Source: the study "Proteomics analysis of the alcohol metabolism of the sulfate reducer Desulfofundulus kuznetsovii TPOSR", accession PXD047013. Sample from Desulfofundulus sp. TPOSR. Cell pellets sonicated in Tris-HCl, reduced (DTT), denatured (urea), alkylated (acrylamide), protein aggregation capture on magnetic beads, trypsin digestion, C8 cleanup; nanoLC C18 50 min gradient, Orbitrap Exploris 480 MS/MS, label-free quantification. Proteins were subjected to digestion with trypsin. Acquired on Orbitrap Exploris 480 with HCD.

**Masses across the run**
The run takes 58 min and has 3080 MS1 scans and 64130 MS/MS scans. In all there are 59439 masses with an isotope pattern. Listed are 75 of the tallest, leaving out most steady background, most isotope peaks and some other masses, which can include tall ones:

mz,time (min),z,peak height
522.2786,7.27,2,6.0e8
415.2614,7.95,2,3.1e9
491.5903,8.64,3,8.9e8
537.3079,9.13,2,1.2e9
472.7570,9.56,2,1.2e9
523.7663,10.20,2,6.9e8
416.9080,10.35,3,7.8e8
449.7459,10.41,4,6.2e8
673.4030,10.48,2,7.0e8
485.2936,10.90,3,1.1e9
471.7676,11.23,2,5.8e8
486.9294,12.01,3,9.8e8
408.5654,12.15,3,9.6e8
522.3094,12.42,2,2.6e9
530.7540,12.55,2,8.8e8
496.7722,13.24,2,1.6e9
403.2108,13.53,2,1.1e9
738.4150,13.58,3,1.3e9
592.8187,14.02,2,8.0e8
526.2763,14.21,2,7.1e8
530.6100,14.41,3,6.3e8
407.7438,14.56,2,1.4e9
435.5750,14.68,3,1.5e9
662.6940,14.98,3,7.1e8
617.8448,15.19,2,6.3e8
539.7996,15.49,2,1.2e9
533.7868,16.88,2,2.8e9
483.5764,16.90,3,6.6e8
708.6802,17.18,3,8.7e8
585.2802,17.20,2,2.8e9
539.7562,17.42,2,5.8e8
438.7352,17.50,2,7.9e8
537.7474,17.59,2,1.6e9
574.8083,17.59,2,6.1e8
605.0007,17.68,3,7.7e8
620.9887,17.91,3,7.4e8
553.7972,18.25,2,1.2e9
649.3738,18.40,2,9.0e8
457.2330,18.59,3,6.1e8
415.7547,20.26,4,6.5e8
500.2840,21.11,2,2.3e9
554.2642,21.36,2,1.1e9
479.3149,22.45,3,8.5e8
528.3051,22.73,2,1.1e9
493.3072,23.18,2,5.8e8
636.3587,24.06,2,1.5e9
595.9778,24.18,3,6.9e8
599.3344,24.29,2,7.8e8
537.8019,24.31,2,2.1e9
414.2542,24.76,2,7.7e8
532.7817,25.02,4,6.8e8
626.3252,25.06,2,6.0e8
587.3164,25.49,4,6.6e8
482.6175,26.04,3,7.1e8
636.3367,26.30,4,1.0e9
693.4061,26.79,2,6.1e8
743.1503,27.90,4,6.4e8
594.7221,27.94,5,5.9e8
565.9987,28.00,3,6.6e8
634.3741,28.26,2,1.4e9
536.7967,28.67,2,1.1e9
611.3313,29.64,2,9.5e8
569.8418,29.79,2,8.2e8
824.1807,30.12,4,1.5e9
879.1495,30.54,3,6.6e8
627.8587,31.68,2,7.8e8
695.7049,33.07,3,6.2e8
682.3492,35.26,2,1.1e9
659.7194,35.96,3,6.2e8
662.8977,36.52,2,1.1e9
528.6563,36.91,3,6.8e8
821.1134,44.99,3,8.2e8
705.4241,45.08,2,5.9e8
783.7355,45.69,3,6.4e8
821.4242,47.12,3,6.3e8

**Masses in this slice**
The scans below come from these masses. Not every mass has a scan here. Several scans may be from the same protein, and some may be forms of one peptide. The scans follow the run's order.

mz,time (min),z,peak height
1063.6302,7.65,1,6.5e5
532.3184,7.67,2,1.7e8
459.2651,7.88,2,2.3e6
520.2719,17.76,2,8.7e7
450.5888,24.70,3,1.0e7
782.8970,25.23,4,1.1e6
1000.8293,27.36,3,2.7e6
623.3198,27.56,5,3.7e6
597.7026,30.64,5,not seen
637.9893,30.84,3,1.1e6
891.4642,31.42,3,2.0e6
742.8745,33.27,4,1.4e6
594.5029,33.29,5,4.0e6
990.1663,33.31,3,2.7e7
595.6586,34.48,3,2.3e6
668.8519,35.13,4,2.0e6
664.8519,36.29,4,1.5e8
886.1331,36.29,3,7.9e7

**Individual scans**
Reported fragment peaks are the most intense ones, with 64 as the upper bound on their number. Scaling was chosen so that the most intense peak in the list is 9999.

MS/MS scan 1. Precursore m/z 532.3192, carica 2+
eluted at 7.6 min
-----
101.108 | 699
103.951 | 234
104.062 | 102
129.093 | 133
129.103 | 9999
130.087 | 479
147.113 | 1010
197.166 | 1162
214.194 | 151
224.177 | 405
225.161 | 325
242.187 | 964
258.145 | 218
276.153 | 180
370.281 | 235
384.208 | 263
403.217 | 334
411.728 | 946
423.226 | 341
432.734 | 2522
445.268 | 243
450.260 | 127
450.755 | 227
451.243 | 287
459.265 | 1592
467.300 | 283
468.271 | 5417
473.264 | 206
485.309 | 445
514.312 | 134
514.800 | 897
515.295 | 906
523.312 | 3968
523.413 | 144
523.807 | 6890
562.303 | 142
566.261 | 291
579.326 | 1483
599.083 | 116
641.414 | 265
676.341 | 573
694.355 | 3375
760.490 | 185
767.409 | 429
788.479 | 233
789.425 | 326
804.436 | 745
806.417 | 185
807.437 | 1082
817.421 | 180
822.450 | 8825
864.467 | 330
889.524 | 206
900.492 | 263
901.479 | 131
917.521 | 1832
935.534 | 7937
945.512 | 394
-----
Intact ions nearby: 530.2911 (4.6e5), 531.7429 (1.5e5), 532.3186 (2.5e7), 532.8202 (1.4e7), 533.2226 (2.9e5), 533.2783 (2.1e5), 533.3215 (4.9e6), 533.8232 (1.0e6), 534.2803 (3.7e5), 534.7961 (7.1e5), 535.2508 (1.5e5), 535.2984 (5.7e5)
Suggested sequence: KLKDRFEK
Confidence: 99%
Close rivals: none
Marked peaks: 147.113 y1+; 276.153 y2+; 423.226 y3+; 579.326 y4+; 694.355 y5+; 822.450 y6+; 411.728 y6++; 935.534 y7+; 468.271 y7++; 242.187 b2+; 370.281 b3+; 485.309 b4+; 641.414 b5+; 788.479 b6+; 917.521 b7+; 459.265 b7++; 129.103 y1-H2O+; 130.087 y1-NH3+; 258.145 y2-H2O+; 562.303 y4-NH3+; 676.341 y5-H2O+; 804.436 y6-H2O+; 403.217 y6-NH3++; 224.177 b2-H2O+; 225.161 b2-NH3+; 467.300 b4-H2O+; 900.492 b7-NH3+; 450.260 b7-H2O++; 450.755 b7-NH3++; 101.108 a1+; 214.194 a2+; 760.490 a6+; 889.524 a7+; 523.312 precursor-H2O++; 523.807 precursor-NH3++

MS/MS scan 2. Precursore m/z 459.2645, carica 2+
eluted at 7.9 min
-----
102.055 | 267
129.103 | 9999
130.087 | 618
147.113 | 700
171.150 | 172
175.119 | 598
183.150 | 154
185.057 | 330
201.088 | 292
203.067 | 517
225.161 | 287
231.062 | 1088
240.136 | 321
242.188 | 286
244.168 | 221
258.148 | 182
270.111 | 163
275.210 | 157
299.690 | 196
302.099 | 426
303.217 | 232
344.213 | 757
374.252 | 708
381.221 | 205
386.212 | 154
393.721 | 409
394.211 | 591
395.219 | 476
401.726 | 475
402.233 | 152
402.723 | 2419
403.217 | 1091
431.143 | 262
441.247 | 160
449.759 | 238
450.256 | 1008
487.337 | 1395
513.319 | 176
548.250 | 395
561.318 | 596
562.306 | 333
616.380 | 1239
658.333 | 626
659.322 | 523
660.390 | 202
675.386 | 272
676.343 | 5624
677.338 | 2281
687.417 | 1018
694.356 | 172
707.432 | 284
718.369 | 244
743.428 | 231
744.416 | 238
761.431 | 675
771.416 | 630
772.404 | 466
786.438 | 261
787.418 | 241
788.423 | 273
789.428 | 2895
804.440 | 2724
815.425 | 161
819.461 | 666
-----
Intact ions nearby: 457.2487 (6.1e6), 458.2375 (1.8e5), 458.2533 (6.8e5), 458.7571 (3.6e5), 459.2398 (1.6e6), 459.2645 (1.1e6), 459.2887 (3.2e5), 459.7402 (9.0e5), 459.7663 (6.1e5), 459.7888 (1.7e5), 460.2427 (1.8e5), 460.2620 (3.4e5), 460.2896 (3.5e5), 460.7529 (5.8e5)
Suggested sequence: no reliable match

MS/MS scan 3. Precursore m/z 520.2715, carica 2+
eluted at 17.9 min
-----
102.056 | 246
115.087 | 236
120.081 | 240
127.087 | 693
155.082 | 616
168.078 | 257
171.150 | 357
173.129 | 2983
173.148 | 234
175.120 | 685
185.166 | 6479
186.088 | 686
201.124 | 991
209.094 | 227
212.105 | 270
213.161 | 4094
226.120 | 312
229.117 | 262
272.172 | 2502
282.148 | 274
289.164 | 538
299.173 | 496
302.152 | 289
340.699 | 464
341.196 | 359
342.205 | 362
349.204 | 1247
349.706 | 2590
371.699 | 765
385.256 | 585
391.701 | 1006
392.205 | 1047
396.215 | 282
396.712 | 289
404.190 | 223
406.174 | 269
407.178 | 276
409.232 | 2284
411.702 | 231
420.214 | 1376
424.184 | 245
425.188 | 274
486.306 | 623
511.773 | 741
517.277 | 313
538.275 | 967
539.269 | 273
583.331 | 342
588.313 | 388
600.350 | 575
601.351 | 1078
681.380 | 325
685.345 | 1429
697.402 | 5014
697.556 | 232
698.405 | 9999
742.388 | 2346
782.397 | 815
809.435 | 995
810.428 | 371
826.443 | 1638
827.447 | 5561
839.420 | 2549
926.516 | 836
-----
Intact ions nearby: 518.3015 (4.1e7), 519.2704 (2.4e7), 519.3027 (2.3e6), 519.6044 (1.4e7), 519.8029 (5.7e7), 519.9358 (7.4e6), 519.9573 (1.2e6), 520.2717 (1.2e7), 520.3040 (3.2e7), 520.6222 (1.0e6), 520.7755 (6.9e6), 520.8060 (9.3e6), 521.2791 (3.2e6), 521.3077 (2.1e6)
Suggested sequence: SLGPFEPHR
Confidence: 98%
Close rivals: none
Marked peaks: 175.120 y1+; 409.232 y3+; 538.275 y4+; 685.345 y5+; 782.397 y6+; 391.701 y6++; 839.420 y7+; 420.214 y7++; 201.124 b2+; 392.205 y3-NH3+; 411.702 y7-NH3++; 173.129 a2+; 302.152 int(GPF); 102.056 imm. E; 120.081 imm. F
Apparently also in the isolation window: LVEPNTIPR (2+, m/z 519.80): 213.161 b2+; 272.172 y2+; 342.205 b3+; 385.256 y3+; 486.306 y4+; 600.350 y5+; 697.402 y6+; 826.443 y7+

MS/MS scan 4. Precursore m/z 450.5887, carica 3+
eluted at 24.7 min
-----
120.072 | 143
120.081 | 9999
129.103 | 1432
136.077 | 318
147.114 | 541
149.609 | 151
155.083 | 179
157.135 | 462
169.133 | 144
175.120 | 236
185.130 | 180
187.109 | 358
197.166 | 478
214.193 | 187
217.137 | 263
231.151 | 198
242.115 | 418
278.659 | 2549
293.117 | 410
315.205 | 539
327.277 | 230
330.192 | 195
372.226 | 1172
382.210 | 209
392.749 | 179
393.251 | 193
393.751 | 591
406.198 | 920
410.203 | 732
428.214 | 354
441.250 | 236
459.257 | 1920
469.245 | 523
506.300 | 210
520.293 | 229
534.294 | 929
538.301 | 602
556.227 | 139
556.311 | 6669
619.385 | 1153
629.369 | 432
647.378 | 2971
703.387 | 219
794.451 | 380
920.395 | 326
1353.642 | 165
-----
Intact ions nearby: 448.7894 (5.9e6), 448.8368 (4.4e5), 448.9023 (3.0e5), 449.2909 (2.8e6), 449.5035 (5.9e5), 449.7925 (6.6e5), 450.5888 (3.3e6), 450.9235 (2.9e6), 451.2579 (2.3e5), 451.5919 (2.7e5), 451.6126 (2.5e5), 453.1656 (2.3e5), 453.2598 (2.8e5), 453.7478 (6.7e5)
Suggested sequence: KIYELFPSGPAK
Confidence: 99%
Close rivals: none
Marked peaks: 147.114 y1+; 315.205 y3+; 372.226 y4+; 459.257 y5+; 556.311 y6+; 278.659 y6++; 703.387 y7+; 534.294 b4+; 647.378 b5+; 794.451 b6+; 129.103 y1-H2O+; 441.250 y5-H2O+; 538.301 y6-H2O+; 629.369 b5-H2O+; 214.193 a2+; 506.300 a4+; 619.385 a5+; 155.083 int(GP); 242.115 int(PSG); 293.117 int(YE); 406.198 int(IYE); 410.203 int(PSGPA); 120.081 imm. F; 136.077 imm. Y

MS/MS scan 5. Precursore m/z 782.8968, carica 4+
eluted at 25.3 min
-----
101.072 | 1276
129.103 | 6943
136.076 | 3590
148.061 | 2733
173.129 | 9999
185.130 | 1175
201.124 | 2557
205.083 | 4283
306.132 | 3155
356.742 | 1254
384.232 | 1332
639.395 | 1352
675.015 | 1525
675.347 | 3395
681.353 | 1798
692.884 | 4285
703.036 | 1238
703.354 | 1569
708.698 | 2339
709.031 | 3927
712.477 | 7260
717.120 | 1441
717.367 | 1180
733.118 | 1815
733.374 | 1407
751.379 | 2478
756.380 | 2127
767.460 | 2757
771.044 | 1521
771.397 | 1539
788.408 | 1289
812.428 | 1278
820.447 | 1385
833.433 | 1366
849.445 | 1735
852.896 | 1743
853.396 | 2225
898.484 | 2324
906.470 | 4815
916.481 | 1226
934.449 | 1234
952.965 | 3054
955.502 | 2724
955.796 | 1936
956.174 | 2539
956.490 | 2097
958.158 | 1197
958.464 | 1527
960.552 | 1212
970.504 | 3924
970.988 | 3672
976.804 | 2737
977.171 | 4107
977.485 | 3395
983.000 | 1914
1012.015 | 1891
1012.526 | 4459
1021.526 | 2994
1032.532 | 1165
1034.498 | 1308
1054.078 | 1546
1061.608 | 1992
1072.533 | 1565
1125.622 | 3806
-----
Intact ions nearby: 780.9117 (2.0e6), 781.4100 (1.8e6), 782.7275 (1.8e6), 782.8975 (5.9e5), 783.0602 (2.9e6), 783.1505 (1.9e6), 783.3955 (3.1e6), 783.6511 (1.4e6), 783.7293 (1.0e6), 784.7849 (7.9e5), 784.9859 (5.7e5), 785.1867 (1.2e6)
Suggested sequence: SLGPFEPHRLHLDEM[Oxidation]EYTTM[Oxidation]PQVLKK
Confidence: 90%
Close rivals: none
Marked peaks: 712.477 y6+; 356.742 y6++; 960.552 y8+; 1061.608 y9+; 703.354 y17+++; 833.433 y20+++; 976.804 y24+++; 201.124 b2+; 1021.526 b9+; 692.884 b12++; 952.965 b16++; 1034.498 b17++; 129.103 y1-H2O+; 173.129 a2+; 101.072 imm. Q; 136.076 imm. Y

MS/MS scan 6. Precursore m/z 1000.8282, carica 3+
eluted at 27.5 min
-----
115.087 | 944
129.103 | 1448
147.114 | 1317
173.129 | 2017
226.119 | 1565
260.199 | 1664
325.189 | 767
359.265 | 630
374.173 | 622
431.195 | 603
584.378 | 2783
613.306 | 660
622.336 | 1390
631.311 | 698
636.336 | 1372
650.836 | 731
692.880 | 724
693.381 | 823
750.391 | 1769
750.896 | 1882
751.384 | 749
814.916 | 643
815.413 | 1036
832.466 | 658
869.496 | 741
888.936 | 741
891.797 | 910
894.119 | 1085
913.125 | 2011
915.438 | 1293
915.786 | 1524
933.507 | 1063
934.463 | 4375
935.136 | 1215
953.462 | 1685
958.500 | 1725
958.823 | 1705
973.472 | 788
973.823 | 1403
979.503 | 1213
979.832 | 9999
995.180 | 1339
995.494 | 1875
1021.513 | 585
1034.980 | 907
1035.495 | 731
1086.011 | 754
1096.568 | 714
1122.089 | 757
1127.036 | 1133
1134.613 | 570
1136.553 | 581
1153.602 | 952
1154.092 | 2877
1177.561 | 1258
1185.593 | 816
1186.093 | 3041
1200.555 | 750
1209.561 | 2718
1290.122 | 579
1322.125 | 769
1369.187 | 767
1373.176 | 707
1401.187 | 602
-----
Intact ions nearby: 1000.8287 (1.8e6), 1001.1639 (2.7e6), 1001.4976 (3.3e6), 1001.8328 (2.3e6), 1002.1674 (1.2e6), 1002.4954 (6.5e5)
Relative to scan 5, the neutral mass is about 128.10 Da lighter. Recurring here: that scan's b9+ and b12++. Shifted by that mass: that scan's y6+ to 584.378 (y5+ here), y8+ to 832.466 (y7+ here), y9+ to 933.507 (y8+ here).
Suggested sequence: SLGPFEPHRLHLDEM[Oxidation]EYTTM[Oxidation]PQVLK
Confidence: 99%
Close rivals: none
Marked peaks: 147.114 y1+; 260.199 y2+; 359.265 y3+; 584.378 y5+; 832.466 y7+; 933.507 y8+; 1096.568 y9+; 613.306 y10++; 1185.593 y19++; 631.311 b6+; 1021.513 b9+; 1134.613 b10+; 636.336 b11++; 692.880 b12++; 750.391 b13++; 814.916 b14++; 129.103 y1-H2O+; 1127.036 b19-NH3++; 1200.555 b20-NH3++; 173.129 a2+; 325.189 int(PQV); 374.173 int(PFE); 431.195 int(GPFE); 693.381 b12++ iso1; 750.896 b13++ iso1; 815.413 b14++ iso1

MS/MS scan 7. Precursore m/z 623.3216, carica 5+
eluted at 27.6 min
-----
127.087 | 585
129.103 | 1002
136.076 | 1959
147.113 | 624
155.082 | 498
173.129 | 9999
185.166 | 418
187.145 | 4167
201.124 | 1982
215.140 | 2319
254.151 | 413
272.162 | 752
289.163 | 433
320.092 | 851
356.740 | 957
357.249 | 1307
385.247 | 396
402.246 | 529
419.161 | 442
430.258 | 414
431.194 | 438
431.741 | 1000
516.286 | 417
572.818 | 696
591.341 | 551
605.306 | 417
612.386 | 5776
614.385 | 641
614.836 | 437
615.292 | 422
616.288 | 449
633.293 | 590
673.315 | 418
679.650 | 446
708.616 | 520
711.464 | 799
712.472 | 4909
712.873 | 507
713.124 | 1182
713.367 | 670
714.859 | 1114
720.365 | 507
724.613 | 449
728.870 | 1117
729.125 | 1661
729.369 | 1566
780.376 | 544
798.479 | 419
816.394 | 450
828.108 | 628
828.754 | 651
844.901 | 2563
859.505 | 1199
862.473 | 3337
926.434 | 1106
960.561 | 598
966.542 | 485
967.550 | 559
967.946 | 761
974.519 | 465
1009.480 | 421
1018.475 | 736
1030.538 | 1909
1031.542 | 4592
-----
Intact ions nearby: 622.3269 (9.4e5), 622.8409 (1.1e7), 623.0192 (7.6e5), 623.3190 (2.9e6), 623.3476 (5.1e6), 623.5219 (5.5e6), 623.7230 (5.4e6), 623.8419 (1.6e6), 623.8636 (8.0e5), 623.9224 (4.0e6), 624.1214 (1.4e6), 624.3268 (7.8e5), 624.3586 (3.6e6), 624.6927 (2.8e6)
Relative to scan 5, the neutral mass is about 15.99 Da lighter. Shared peaks include that scan's b2+, y6+, y6++ and y8+.
Suggested sequence: SLGPFEPHRLHLDEMEYTTM[Oxidation]PQVLKK
Confidence: 60%
Close rivals: none of these, 40%
Marked peaks: 147.113 y1+; 712.472 y6+; 356.740 y6++; 859.505 y7+; 430.258 y7++; 960.561 y8+; 201.124 b2+; 129.103 y1-H2O+; 173.129 a2+; 431.194 int(GPFE); 136.076 imm. Y

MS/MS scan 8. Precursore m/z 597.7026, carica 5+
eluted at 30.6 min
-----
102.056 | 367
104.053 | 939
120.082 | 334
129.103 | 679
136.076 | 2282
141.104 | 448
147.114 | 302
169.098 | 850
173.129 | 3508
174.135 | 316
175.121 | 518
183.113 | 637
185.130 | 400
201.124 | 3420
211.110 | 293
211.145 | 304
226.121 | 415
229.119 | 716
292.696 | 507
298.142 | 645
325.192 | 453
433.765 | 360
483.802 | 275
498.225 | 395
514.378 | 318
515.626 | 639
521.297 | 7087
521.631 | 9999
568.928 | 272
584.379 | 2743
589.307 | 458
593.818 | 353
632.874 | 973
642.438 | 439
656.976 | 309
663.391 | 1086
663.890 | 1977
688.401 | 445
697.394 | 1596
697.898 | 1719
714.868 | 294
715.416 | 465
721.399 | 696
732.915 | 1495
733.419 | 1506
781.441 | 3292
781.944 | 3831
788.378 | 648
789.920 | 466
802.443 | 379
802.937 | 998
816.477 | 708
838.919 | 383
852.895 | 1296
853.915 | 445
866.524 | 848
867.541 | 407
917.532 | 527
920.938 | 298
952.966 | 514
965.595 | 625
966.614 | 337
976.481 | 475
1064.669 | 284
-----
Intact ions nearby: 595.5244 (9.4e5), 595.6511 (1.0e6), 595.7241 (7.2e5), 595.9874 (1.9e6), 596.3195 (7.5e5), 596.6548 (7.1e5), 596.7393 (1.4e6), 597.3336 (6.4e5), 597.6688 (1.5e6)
Against scan 6, the neutral mass is about 15.99 Da lighter. Shared peaks include that scan's y1+ and y5+. Shifted by that mass: that scan's y7+ to 816.477, y8+ to 917.532.
Suggested sequence: SLGPFEPHRLHLDEM[Oxidation]EYTTMPQVLK
Confidence: 90%
Close rivals: none
Marked peaks: 147.114 y1+; 584.379 y5+; 292.696 y5++; 715.416 y6+; 816.477 y7+; 917.532 y8+; 201.124 b2+; 952.966 b16++; 129.103 y1-H2O+; 183.113 b2-H2O+; 173.129 a2+; 325.192 int(PQV); 102.056 imm. E; 104.053 imm. M; 120.082 imm. F; 136.076 imm. Y; 174.135 a2+ iso1
Apparently also in the isolation window: EVPAEAEVVSHQLLLR (3+, m/z 597.33): 175.121 y1+; 229.119 b2+; 514.378 y4+; 642.438 y5+; 866.524 y7+; 965.595 y8+; 1064.669 y9+

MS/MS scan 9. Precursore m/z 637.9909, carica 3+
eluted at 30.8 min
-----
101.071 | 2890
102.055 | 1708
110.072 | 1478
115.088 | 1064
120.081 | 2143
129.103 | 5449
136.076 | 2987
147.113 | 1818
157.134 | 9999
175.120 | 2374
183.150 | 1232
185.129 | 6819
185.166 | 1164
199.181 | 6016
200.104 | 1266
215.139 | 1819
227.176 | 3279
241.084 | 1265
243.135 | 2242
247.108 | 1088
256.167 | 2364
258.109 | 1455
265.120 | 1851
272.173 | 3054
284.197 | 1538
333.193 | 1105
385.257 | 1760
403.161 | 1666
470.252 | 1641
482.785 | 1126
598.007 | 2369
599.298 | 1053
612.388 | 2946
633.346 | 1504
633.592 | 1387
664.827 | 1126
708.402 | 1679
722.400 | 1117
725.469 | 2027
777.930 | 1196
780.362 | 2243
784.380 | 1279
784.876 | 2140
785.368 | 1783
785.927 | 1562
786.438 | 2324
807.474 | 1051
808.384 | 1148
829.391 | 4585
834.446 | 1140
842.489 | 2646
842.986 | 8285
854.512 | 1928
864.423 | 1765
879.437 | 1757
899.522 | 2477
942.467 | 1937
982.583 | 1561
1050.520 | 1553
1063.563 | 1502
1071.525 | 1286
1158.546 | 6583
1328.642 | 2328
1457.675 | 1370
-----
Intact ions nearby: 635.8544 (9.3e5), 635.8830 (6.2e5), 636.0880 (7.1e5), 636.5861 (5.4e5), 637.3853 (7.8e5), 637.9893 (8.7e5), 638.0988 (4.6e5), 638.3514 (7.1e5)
Suggested sequence: ALAAQEGISELTEEHWK
Confidence: 99%
Close rivals: none
Marked peaks: 147.113 y1+; 333.193 y2+; 470.252 y3+; 599.298 y4+; 829.391 y6+; 942.467 y7+; 1071.525 y8+; 1158.546 y9+; 1328.642 y11+; 664.827 y11++; 1457.675 y12+; 864.423 y15++; 185.129 b2+; 256.167 b3+; 129.103 y1-H2O+; 784.380 y13-H2O++; 784.876 y13-NH3++; 157.134 a2+; 101.071 imm. Q; 102.055 imm. E; 110.072 imm. H

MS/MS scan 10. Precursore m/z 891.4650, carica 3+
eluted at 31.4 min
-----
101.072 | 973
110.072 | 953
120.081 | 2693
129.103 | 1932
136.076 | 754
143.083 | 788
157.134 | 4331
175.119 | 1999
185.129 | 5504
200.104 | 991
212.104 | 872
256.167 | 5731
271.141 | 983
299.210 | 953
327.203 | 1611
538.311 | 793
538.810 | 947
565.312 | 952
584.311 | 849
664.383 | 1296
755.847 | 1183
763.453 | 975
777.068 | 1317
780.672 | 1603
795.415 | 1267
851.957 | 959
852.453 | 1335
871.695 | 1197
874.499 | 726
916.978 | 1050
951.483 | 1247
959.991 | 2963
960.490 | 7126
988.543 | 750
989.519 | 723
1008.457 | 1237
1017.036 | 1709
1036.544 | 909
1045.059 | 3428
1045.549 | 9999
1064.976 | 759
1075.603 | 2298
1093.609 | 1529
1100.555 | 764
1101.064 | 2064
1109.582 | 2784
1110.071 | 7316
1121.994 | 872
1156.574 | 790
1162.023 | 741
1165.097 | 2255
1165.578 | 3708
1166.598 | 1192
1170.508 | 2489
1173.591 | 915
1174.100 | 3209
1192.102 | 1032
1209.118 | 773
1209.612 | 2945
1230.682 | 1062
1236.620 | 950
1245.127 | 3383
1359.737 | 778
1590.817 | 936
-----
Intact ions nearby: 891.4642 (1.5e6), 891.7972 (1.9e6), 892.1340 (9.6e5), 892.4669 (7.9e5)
Compared with scan 9, the neutral mass is about 760.42 Da heavier. The peaks in common include that scan's b2+ and b3+. Shifted by that mass, divided by the ion's charge: that scan's y2+ to 1093.609 (y8+ here), y3+ to 1230.682 (y9+ here), y4+ to 1359.737 (y10+ here), y11++ to 1045.059 (y17++ here).
Suggested sequence: ALAAQEGISELTEEHW[Oxidation]KVVNYLR
Confidence: 75%
Close rivals: none of these, 25%
Marked peaks: 175.119 y1+; 565.312 y4+; 664.383 y5+; 763.453 y6+; 1093.609 y8+; 1230.682 y9+; 1359.737 y10+; 795.415 y12++; 851.957 y13++; 959.991 y15++; 1045.059 y17++; 1109.582 y18++; 1173.591 y19++; 1209.118 y20++; 185.129 b2+; 256.167 b3+; 327.203 b4+; 584.311 b6+; 538.810 y8-NH3++; 951.483 y15-NH3++; 1036.544 y17-NH3++; 1100.555 y18-H2O++; 1101.064 y18-NH3++; 1165.097 y19-NH3++; 1166.598 b12-H2O+; 1045.549 b19-H2O++; 157.134 a2+; 299.210 a4+; 143.083 int(AA); 200.104 int(AQ); 271.141 int(AAQ); 101.072 imm. Q; 110.072 imm. H; 136.076 imm. Y; 852.453 y13++ iso1

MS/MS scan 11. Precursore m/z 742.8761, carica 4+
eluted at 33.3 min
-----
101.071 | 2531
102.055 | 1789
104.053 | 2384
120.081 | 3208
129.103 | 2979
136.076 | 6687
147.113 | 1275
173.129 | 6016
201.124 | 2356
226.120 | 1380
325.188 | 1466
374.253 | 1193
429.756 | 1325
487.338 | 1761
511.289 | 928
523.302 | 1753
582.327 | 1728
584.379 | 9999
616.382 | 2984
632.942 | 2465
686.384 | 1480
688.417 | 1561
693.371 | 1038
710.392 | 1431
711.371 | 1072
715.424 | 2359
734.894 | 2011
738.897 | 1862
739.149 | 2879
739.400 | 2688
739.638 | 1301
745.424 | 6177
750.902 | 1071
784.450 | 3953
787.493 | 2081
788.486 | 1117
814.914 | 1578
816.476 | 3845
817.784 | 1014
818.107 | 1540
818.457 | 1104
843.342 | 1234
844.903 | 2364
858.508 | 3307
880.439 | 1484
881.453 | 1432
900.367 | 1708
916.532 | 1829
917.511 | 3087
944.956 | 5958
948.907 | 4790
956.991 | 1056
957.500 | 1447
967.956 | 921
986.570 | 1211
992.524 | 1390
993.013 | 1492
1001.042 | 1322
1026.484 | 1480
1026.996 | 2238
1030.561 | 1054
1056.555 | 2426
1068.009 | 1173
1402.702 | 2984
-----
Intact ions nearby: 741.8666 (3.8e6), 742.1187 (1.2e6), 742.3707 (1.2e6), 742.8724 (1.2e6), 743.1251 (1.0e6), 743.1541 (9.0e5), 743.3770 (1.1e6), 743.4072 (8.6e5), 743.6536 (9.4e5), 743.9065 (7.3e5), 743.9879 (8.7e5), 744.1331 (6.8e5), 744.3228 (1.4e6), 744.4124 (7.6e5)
Against scan 8, this peptide measures about 16.00 Da lighter. Recurring here: that scan's b2+, y1+, y5+, y6+, y7+ and y8+. Moved by the same mass, divided by the ion's charge: that scan's b16++ to 944.956.
Suggested sequence: SLGPFEPHRLHLDEMEYTTMPQVLK
Confidence: 90%
Close rivals: none
Marked peaks: 147.113 y1+; 584.379 y5+; 715.424 y6+; 816.476 y7+; 917.511 y8+; 201.124 b2+; 814.914 b14++; 880.439 b15++; 944.956 b16++; 1026.484 b17++; 129.103 y1-H2O+; 1068.009 b18-H2O++; 1402.702 b24-H2O++; 173.129 a2+; 325.188 int(PQV); 101.071 imm. Q; 102.055 imm. E; 104.053 imm. M; 120.081 imm. F; 136.076 imm. Y

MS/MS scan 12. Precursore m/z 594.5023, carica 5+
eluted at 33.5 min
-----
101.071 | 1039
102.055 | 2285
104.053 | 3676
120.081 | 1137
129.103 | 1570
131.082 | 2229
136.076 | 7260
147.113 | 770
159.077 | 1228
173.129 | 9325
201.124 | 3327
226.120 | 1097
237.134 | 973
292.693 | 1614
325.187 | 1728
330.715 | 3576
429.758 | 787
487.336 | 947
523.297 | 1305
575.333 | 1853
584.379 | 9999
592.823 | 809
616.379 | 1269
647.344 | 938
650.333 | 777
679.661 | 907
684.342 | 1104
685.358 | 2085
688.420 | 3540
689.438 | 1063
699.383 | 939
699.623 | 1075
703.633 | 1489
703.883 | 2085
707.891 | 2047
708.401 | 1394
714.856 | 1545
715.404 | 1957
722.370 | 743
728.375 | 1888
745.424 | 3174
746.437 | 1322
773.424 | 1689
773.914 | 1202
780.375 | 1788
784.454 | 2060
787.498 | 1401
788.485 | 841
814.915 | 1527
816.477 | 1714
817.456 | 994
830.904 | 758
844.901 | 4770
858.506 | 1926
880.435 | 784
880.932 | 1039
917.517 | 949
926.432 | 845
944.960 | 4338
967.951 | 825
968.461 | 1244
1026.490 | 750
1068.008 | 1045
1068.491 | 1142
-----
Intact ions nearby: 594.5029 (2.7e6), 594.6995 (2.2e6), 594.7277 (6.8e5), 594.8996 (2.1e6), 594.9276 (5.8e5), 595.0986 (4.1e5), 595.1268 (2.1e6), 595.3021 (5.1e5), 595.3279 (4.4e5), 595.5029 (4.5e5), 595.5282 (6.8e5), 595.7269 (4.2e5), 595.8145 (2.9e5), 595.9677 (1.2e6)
Same neutral mass as scan 11, at another charge and at about the same time. Recurring here: that scan's b14++, b15++, b16++, b17++, y1+, y5+, y7+ and y8+.
Suggested sequence: SLGPFEPHRLHLDEMEYTTMPQVLK
Confidence: 90%
Close rivals: none
Marked peaks: 147.113 y1+; 584.379 y5+; 292.693 y5++; 816.477 y7+; 917.517 y8+; 201.124 b2+; 814.915 b14++; 880.435 b15++; 944.960 b16++; 1026.490 b17++; 129.103 y1-H2O+; 1068.008 b18-H2O++; 1068.491 b18-NH3++; 173.129 a2+; 226.120 int(PQ); 325.187 int(PQV); 101.071 imm. Q; 102.055 imm. E; 104.053 imm. M; 120.081 imm. F; 136.076 imm. Y; 880.932 b15++ iso1

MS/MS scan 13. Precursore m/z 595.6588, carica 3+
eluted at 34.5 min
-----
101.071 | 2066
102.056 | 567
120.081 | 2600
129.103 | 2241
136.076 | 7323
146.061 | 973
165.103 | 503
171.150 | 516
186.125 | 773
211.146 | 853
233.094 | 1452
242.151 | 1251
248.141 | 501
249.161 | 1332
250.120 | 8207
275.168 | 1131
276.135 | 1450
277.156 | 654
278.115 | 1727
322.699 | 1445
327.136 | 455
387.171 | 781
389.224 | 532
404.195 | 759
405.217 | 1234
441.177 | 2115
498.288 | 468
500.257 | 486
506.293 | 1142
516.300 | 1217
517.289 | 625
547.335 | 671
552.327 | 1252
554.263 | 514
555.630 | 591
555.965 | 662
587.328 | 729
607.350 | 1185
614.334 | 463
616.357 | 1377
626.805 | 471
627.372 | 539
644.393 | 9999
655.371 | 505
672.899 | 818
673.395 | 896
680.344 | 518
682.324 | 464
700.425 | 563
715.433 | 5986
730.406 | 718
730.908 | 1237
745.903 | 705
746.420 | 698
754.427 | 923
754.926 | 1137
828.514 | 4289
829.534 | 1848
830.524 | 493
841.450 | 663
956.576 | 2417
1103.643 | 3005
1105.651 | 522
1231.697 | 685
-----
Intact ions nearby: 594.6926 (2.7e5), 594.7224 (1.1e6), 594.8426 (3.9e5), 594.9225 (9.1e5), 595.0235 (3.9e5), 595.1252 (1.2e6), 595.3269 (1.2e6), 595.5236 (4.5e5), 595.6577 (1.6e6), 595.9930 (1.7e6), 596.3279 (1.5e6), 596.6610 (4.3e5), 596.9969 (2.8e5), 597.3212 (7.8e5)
Suggested sequence: NYYLQFQIAPMIRK
Confidence: 99%
Close rivals: none
Marked peaks: 547.335 y4+; 644.393 y5+; 322.699 y5++; 715.433 y6+; 828.514 y7+; 956.576 y8+; 1103.643 y9+; 552.327 y9++; 1231.697 y10+; 616.357 y10++; 672.899 y11++; 754.427 y12++; 278.115 b2+; 441.177 b3+; 554.263 b4+; 682.324 b5+; 129.103 y1-H2O+; 627.372 y5-NH3+; 250.120 a2+; 242.151 int(LQ); 248.141 int(QF-CO); 249.161 int(YL-CO); 276.135 int(QF); 277.156 int(YL); 327.136 int(YY); 404.195 int(QFQ); 405.217 int(YLQ); 498.288 int(PMIR); 101.071 imm. Q; 120.081 imm. F; 136.076 imm. Y; 673.395 y11++ iso1; 754.926 y12++ iso1

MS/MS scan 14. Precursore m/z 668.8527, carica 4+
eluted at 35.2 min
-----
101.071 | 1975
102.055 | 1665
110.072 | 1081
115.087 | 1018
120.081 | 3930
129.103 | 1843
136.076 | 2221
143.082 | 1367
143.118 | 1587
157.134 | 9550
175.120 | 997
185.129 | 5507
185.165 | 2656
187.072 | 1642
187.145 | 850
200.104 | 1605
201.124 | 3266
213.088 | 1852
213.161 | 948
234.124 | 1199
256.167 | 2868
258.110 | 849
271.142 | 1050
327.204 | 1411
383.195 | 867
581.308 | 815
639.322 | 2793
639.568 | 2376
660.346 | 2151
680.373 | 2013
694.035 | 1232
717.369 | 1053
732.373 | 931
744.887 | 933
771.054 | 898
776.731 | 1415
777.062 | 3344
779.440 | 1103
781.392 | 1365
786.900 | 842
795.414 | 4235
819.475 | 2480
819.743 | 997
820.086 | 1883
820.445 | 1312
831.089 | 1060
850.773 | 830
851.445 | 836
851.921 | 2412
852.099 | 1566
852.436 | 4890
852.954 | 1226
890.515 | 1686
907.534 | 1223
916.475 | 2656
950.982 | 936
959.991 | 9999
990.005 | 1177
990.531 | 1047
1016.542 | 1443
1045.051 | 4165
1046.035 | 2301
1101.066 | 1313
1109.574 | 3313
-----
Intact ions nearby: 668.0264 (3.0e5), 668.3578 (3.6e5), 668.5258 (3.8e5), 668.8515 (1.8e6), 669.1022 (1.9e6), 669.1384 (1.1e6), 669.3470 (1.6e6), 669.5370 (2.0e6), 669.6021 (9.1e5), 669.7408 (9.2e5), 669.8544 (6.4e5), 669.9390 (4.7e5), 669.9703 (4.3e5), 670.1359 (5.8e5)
Suggested sequence: not identified

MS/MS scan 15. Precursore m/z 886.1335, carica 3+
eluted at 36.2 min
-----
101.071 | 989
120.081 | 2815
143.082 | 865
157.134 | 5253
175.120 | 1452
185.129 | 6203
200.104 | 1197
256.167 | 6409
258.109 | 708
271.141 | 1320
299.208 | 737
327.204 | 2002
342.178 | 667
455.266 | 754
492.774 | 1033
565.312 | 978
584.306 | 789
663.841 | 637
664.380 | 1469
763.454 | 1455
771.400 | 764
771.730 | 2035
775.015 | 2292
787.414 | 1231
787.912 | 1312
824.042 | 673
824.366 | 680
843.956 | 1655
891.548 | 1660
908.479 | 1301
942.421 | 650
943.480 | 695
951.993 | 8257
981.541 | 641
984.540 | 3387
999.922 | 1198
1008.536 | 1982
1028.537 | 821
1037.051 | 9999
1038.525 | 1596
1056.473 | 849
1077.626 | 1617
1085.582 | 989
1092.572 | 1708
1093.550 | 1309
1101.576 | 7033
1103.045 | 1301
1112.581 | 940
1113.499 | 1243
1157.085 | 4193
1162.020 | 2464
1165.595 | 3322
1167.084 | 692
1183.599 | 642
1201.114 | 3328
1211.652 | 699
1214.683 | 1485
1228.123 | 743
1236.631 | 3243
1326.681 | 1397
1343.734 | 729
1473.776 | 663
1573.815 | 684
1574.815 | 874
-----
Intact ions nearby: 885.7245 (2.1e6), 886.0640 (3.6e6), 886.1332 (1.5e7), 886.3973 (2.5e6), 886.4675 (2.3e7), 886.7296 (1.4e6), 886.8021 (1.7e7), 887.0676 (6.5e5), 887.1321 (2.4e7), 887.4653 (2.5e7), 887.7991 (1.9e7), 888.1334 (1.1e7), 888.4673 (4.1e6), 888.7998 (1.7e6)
Compared with scan 9, this peptide measures about 744.43 Da heavier. Shared peaks include that scan's b2+ and b3+. Shifted by that mass: that scan's y1+ to 891.548 (y7+ here), y2+ to 1077.626 (y8+ here), y3+ to 1214.683 (y9+ here), y4+ to 1343.734 (y10+ here), y6+ to 1573.815 (y12+ here).
Suggested sequence: ALAAQEGISELTEEHWKVVNYLR
Confidence: 99%
Close rivals: none
Marked peaks: 175.120 y1+; 565.312 y4+; 664.380 y5+; 763.454 y6+; 891.548 y7+; 1077.626 y8+; 1214.683 y9+; 1343.734 y10+; 1573.815 y12+; 787.414 y12++; 843.956 y13++; 908.479 y14++; 951.993 y15++; 1008.536 y16++; 1037.051 y17++; 1101.576 y18++; 1165.595 y19++; 1201.114 y20++; 1236.631 y21++; 185.129 b2+; 256.167 b3+; 327.204 b4+; 455.266 b5+; 584.306 b6+; 943.480 y15-NH3++; 1028.537 y17-NH3++; 1092.572 y18-H2O++; 1157.085 y19-NH3++; 1228.123 y21-NH3++; 157.134 a2+; 299.208 a4+; 143.082 int(AA); 200.104 int(AQ); 258.109 int(QE); 271.141 int(AAQ); 101.071 imm. Q; 787.912 y12++ iso1; 1574.815 y12+ iso1

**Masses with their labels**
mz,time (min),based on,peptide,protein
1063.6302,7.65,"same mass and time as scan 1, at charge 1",KLKDRFEK,fbp
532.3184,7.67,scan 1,KLKDRFEK,fbp
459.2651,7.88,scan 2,unassigned,-
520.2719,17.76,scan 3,SLGPFEPHR,fbp
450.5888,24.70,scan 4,KIYELFPSGPAK,tRNA 2-thiouridine synthesizing protein E (A0A1M6DA88)
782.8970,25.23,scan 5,SLGPFEPHRLHLDEM[Oxidation]EYTTM[Oxidation]PQVLKK,fbp
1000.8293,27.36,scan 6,SLGPFEPHRLHLDEM[Oxidation]EYTTM[Oxidation]PQVLK,fbp
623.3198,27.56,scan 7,SLGPFEPHRLHLDEMEYTTM[Oxidation]PQVLKK (uncertain),"fbp, if the peptide is right"
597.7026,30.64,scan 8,SLGPFEPHRLHLDEM[Oxidation]EYTTMPQVLK,fbp
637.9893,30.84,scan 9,ALAAQEGISELTEEHWK,tRNA 2-thiouridine synthesizing protein E (A0A1M6DA88)
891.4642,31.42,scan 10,ALAAQEGISELTEEHW[Oxidation]KVVNYLR (uncertain),"tRNA 2-thiouridine synthesizing protein E (A0A1M6DA88), if the peptide is right"
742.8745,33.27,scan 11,SLGPFEPHRLHLDEMEYTTMPQVLK,fbp
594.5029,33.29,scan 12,SLGPFEPHRLHLDEMEYTTMPQVLK,fbp
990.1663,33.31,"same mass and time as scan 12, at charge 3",SLGPFEPHRLHLDEMEYTTMPQVLK,fbp
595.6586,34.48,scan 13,NYYLQFQIAPMIRK,tRNA 2-thiouridine synthesizing protein E (A0A1M6DA88)
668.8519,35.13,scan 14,unassigned,-
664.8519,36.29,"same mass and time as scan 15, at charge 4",ALAAQEGISELTEEHWKVVNYLR,tRNA 2-thiouridine synthesizing protein E (A0A1M6DA88)
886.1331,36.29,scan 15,ALAAQEGISELTEEHWKVVNYLR,tRNA 2-thiouridine synthesizing protein E (A0A1M6DA88)

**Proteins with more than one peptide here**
- Scans 1, 3, 5, 6, 8, 11 and 12: 4 peptides of Fructose-1,6-bisphosphate aldolase/phosphatase (fbp, A0A1M6EZI1, Desulfofundulus thermosubterraneus). These scans cover residues 330-362 of its 364 residues. Scan 7 may belong here too.
- Scans 4, 9, 13 and 15: 4 peptides of tRNA 2-thiouridine synthesizing protein E (SAMN02745219_00880, A0A1M6DA88, Desulfofundulus thermosubterraneus). These scans cover residues 32-68 and 79-90 of its 105 residues. Scan 10 may belong here too.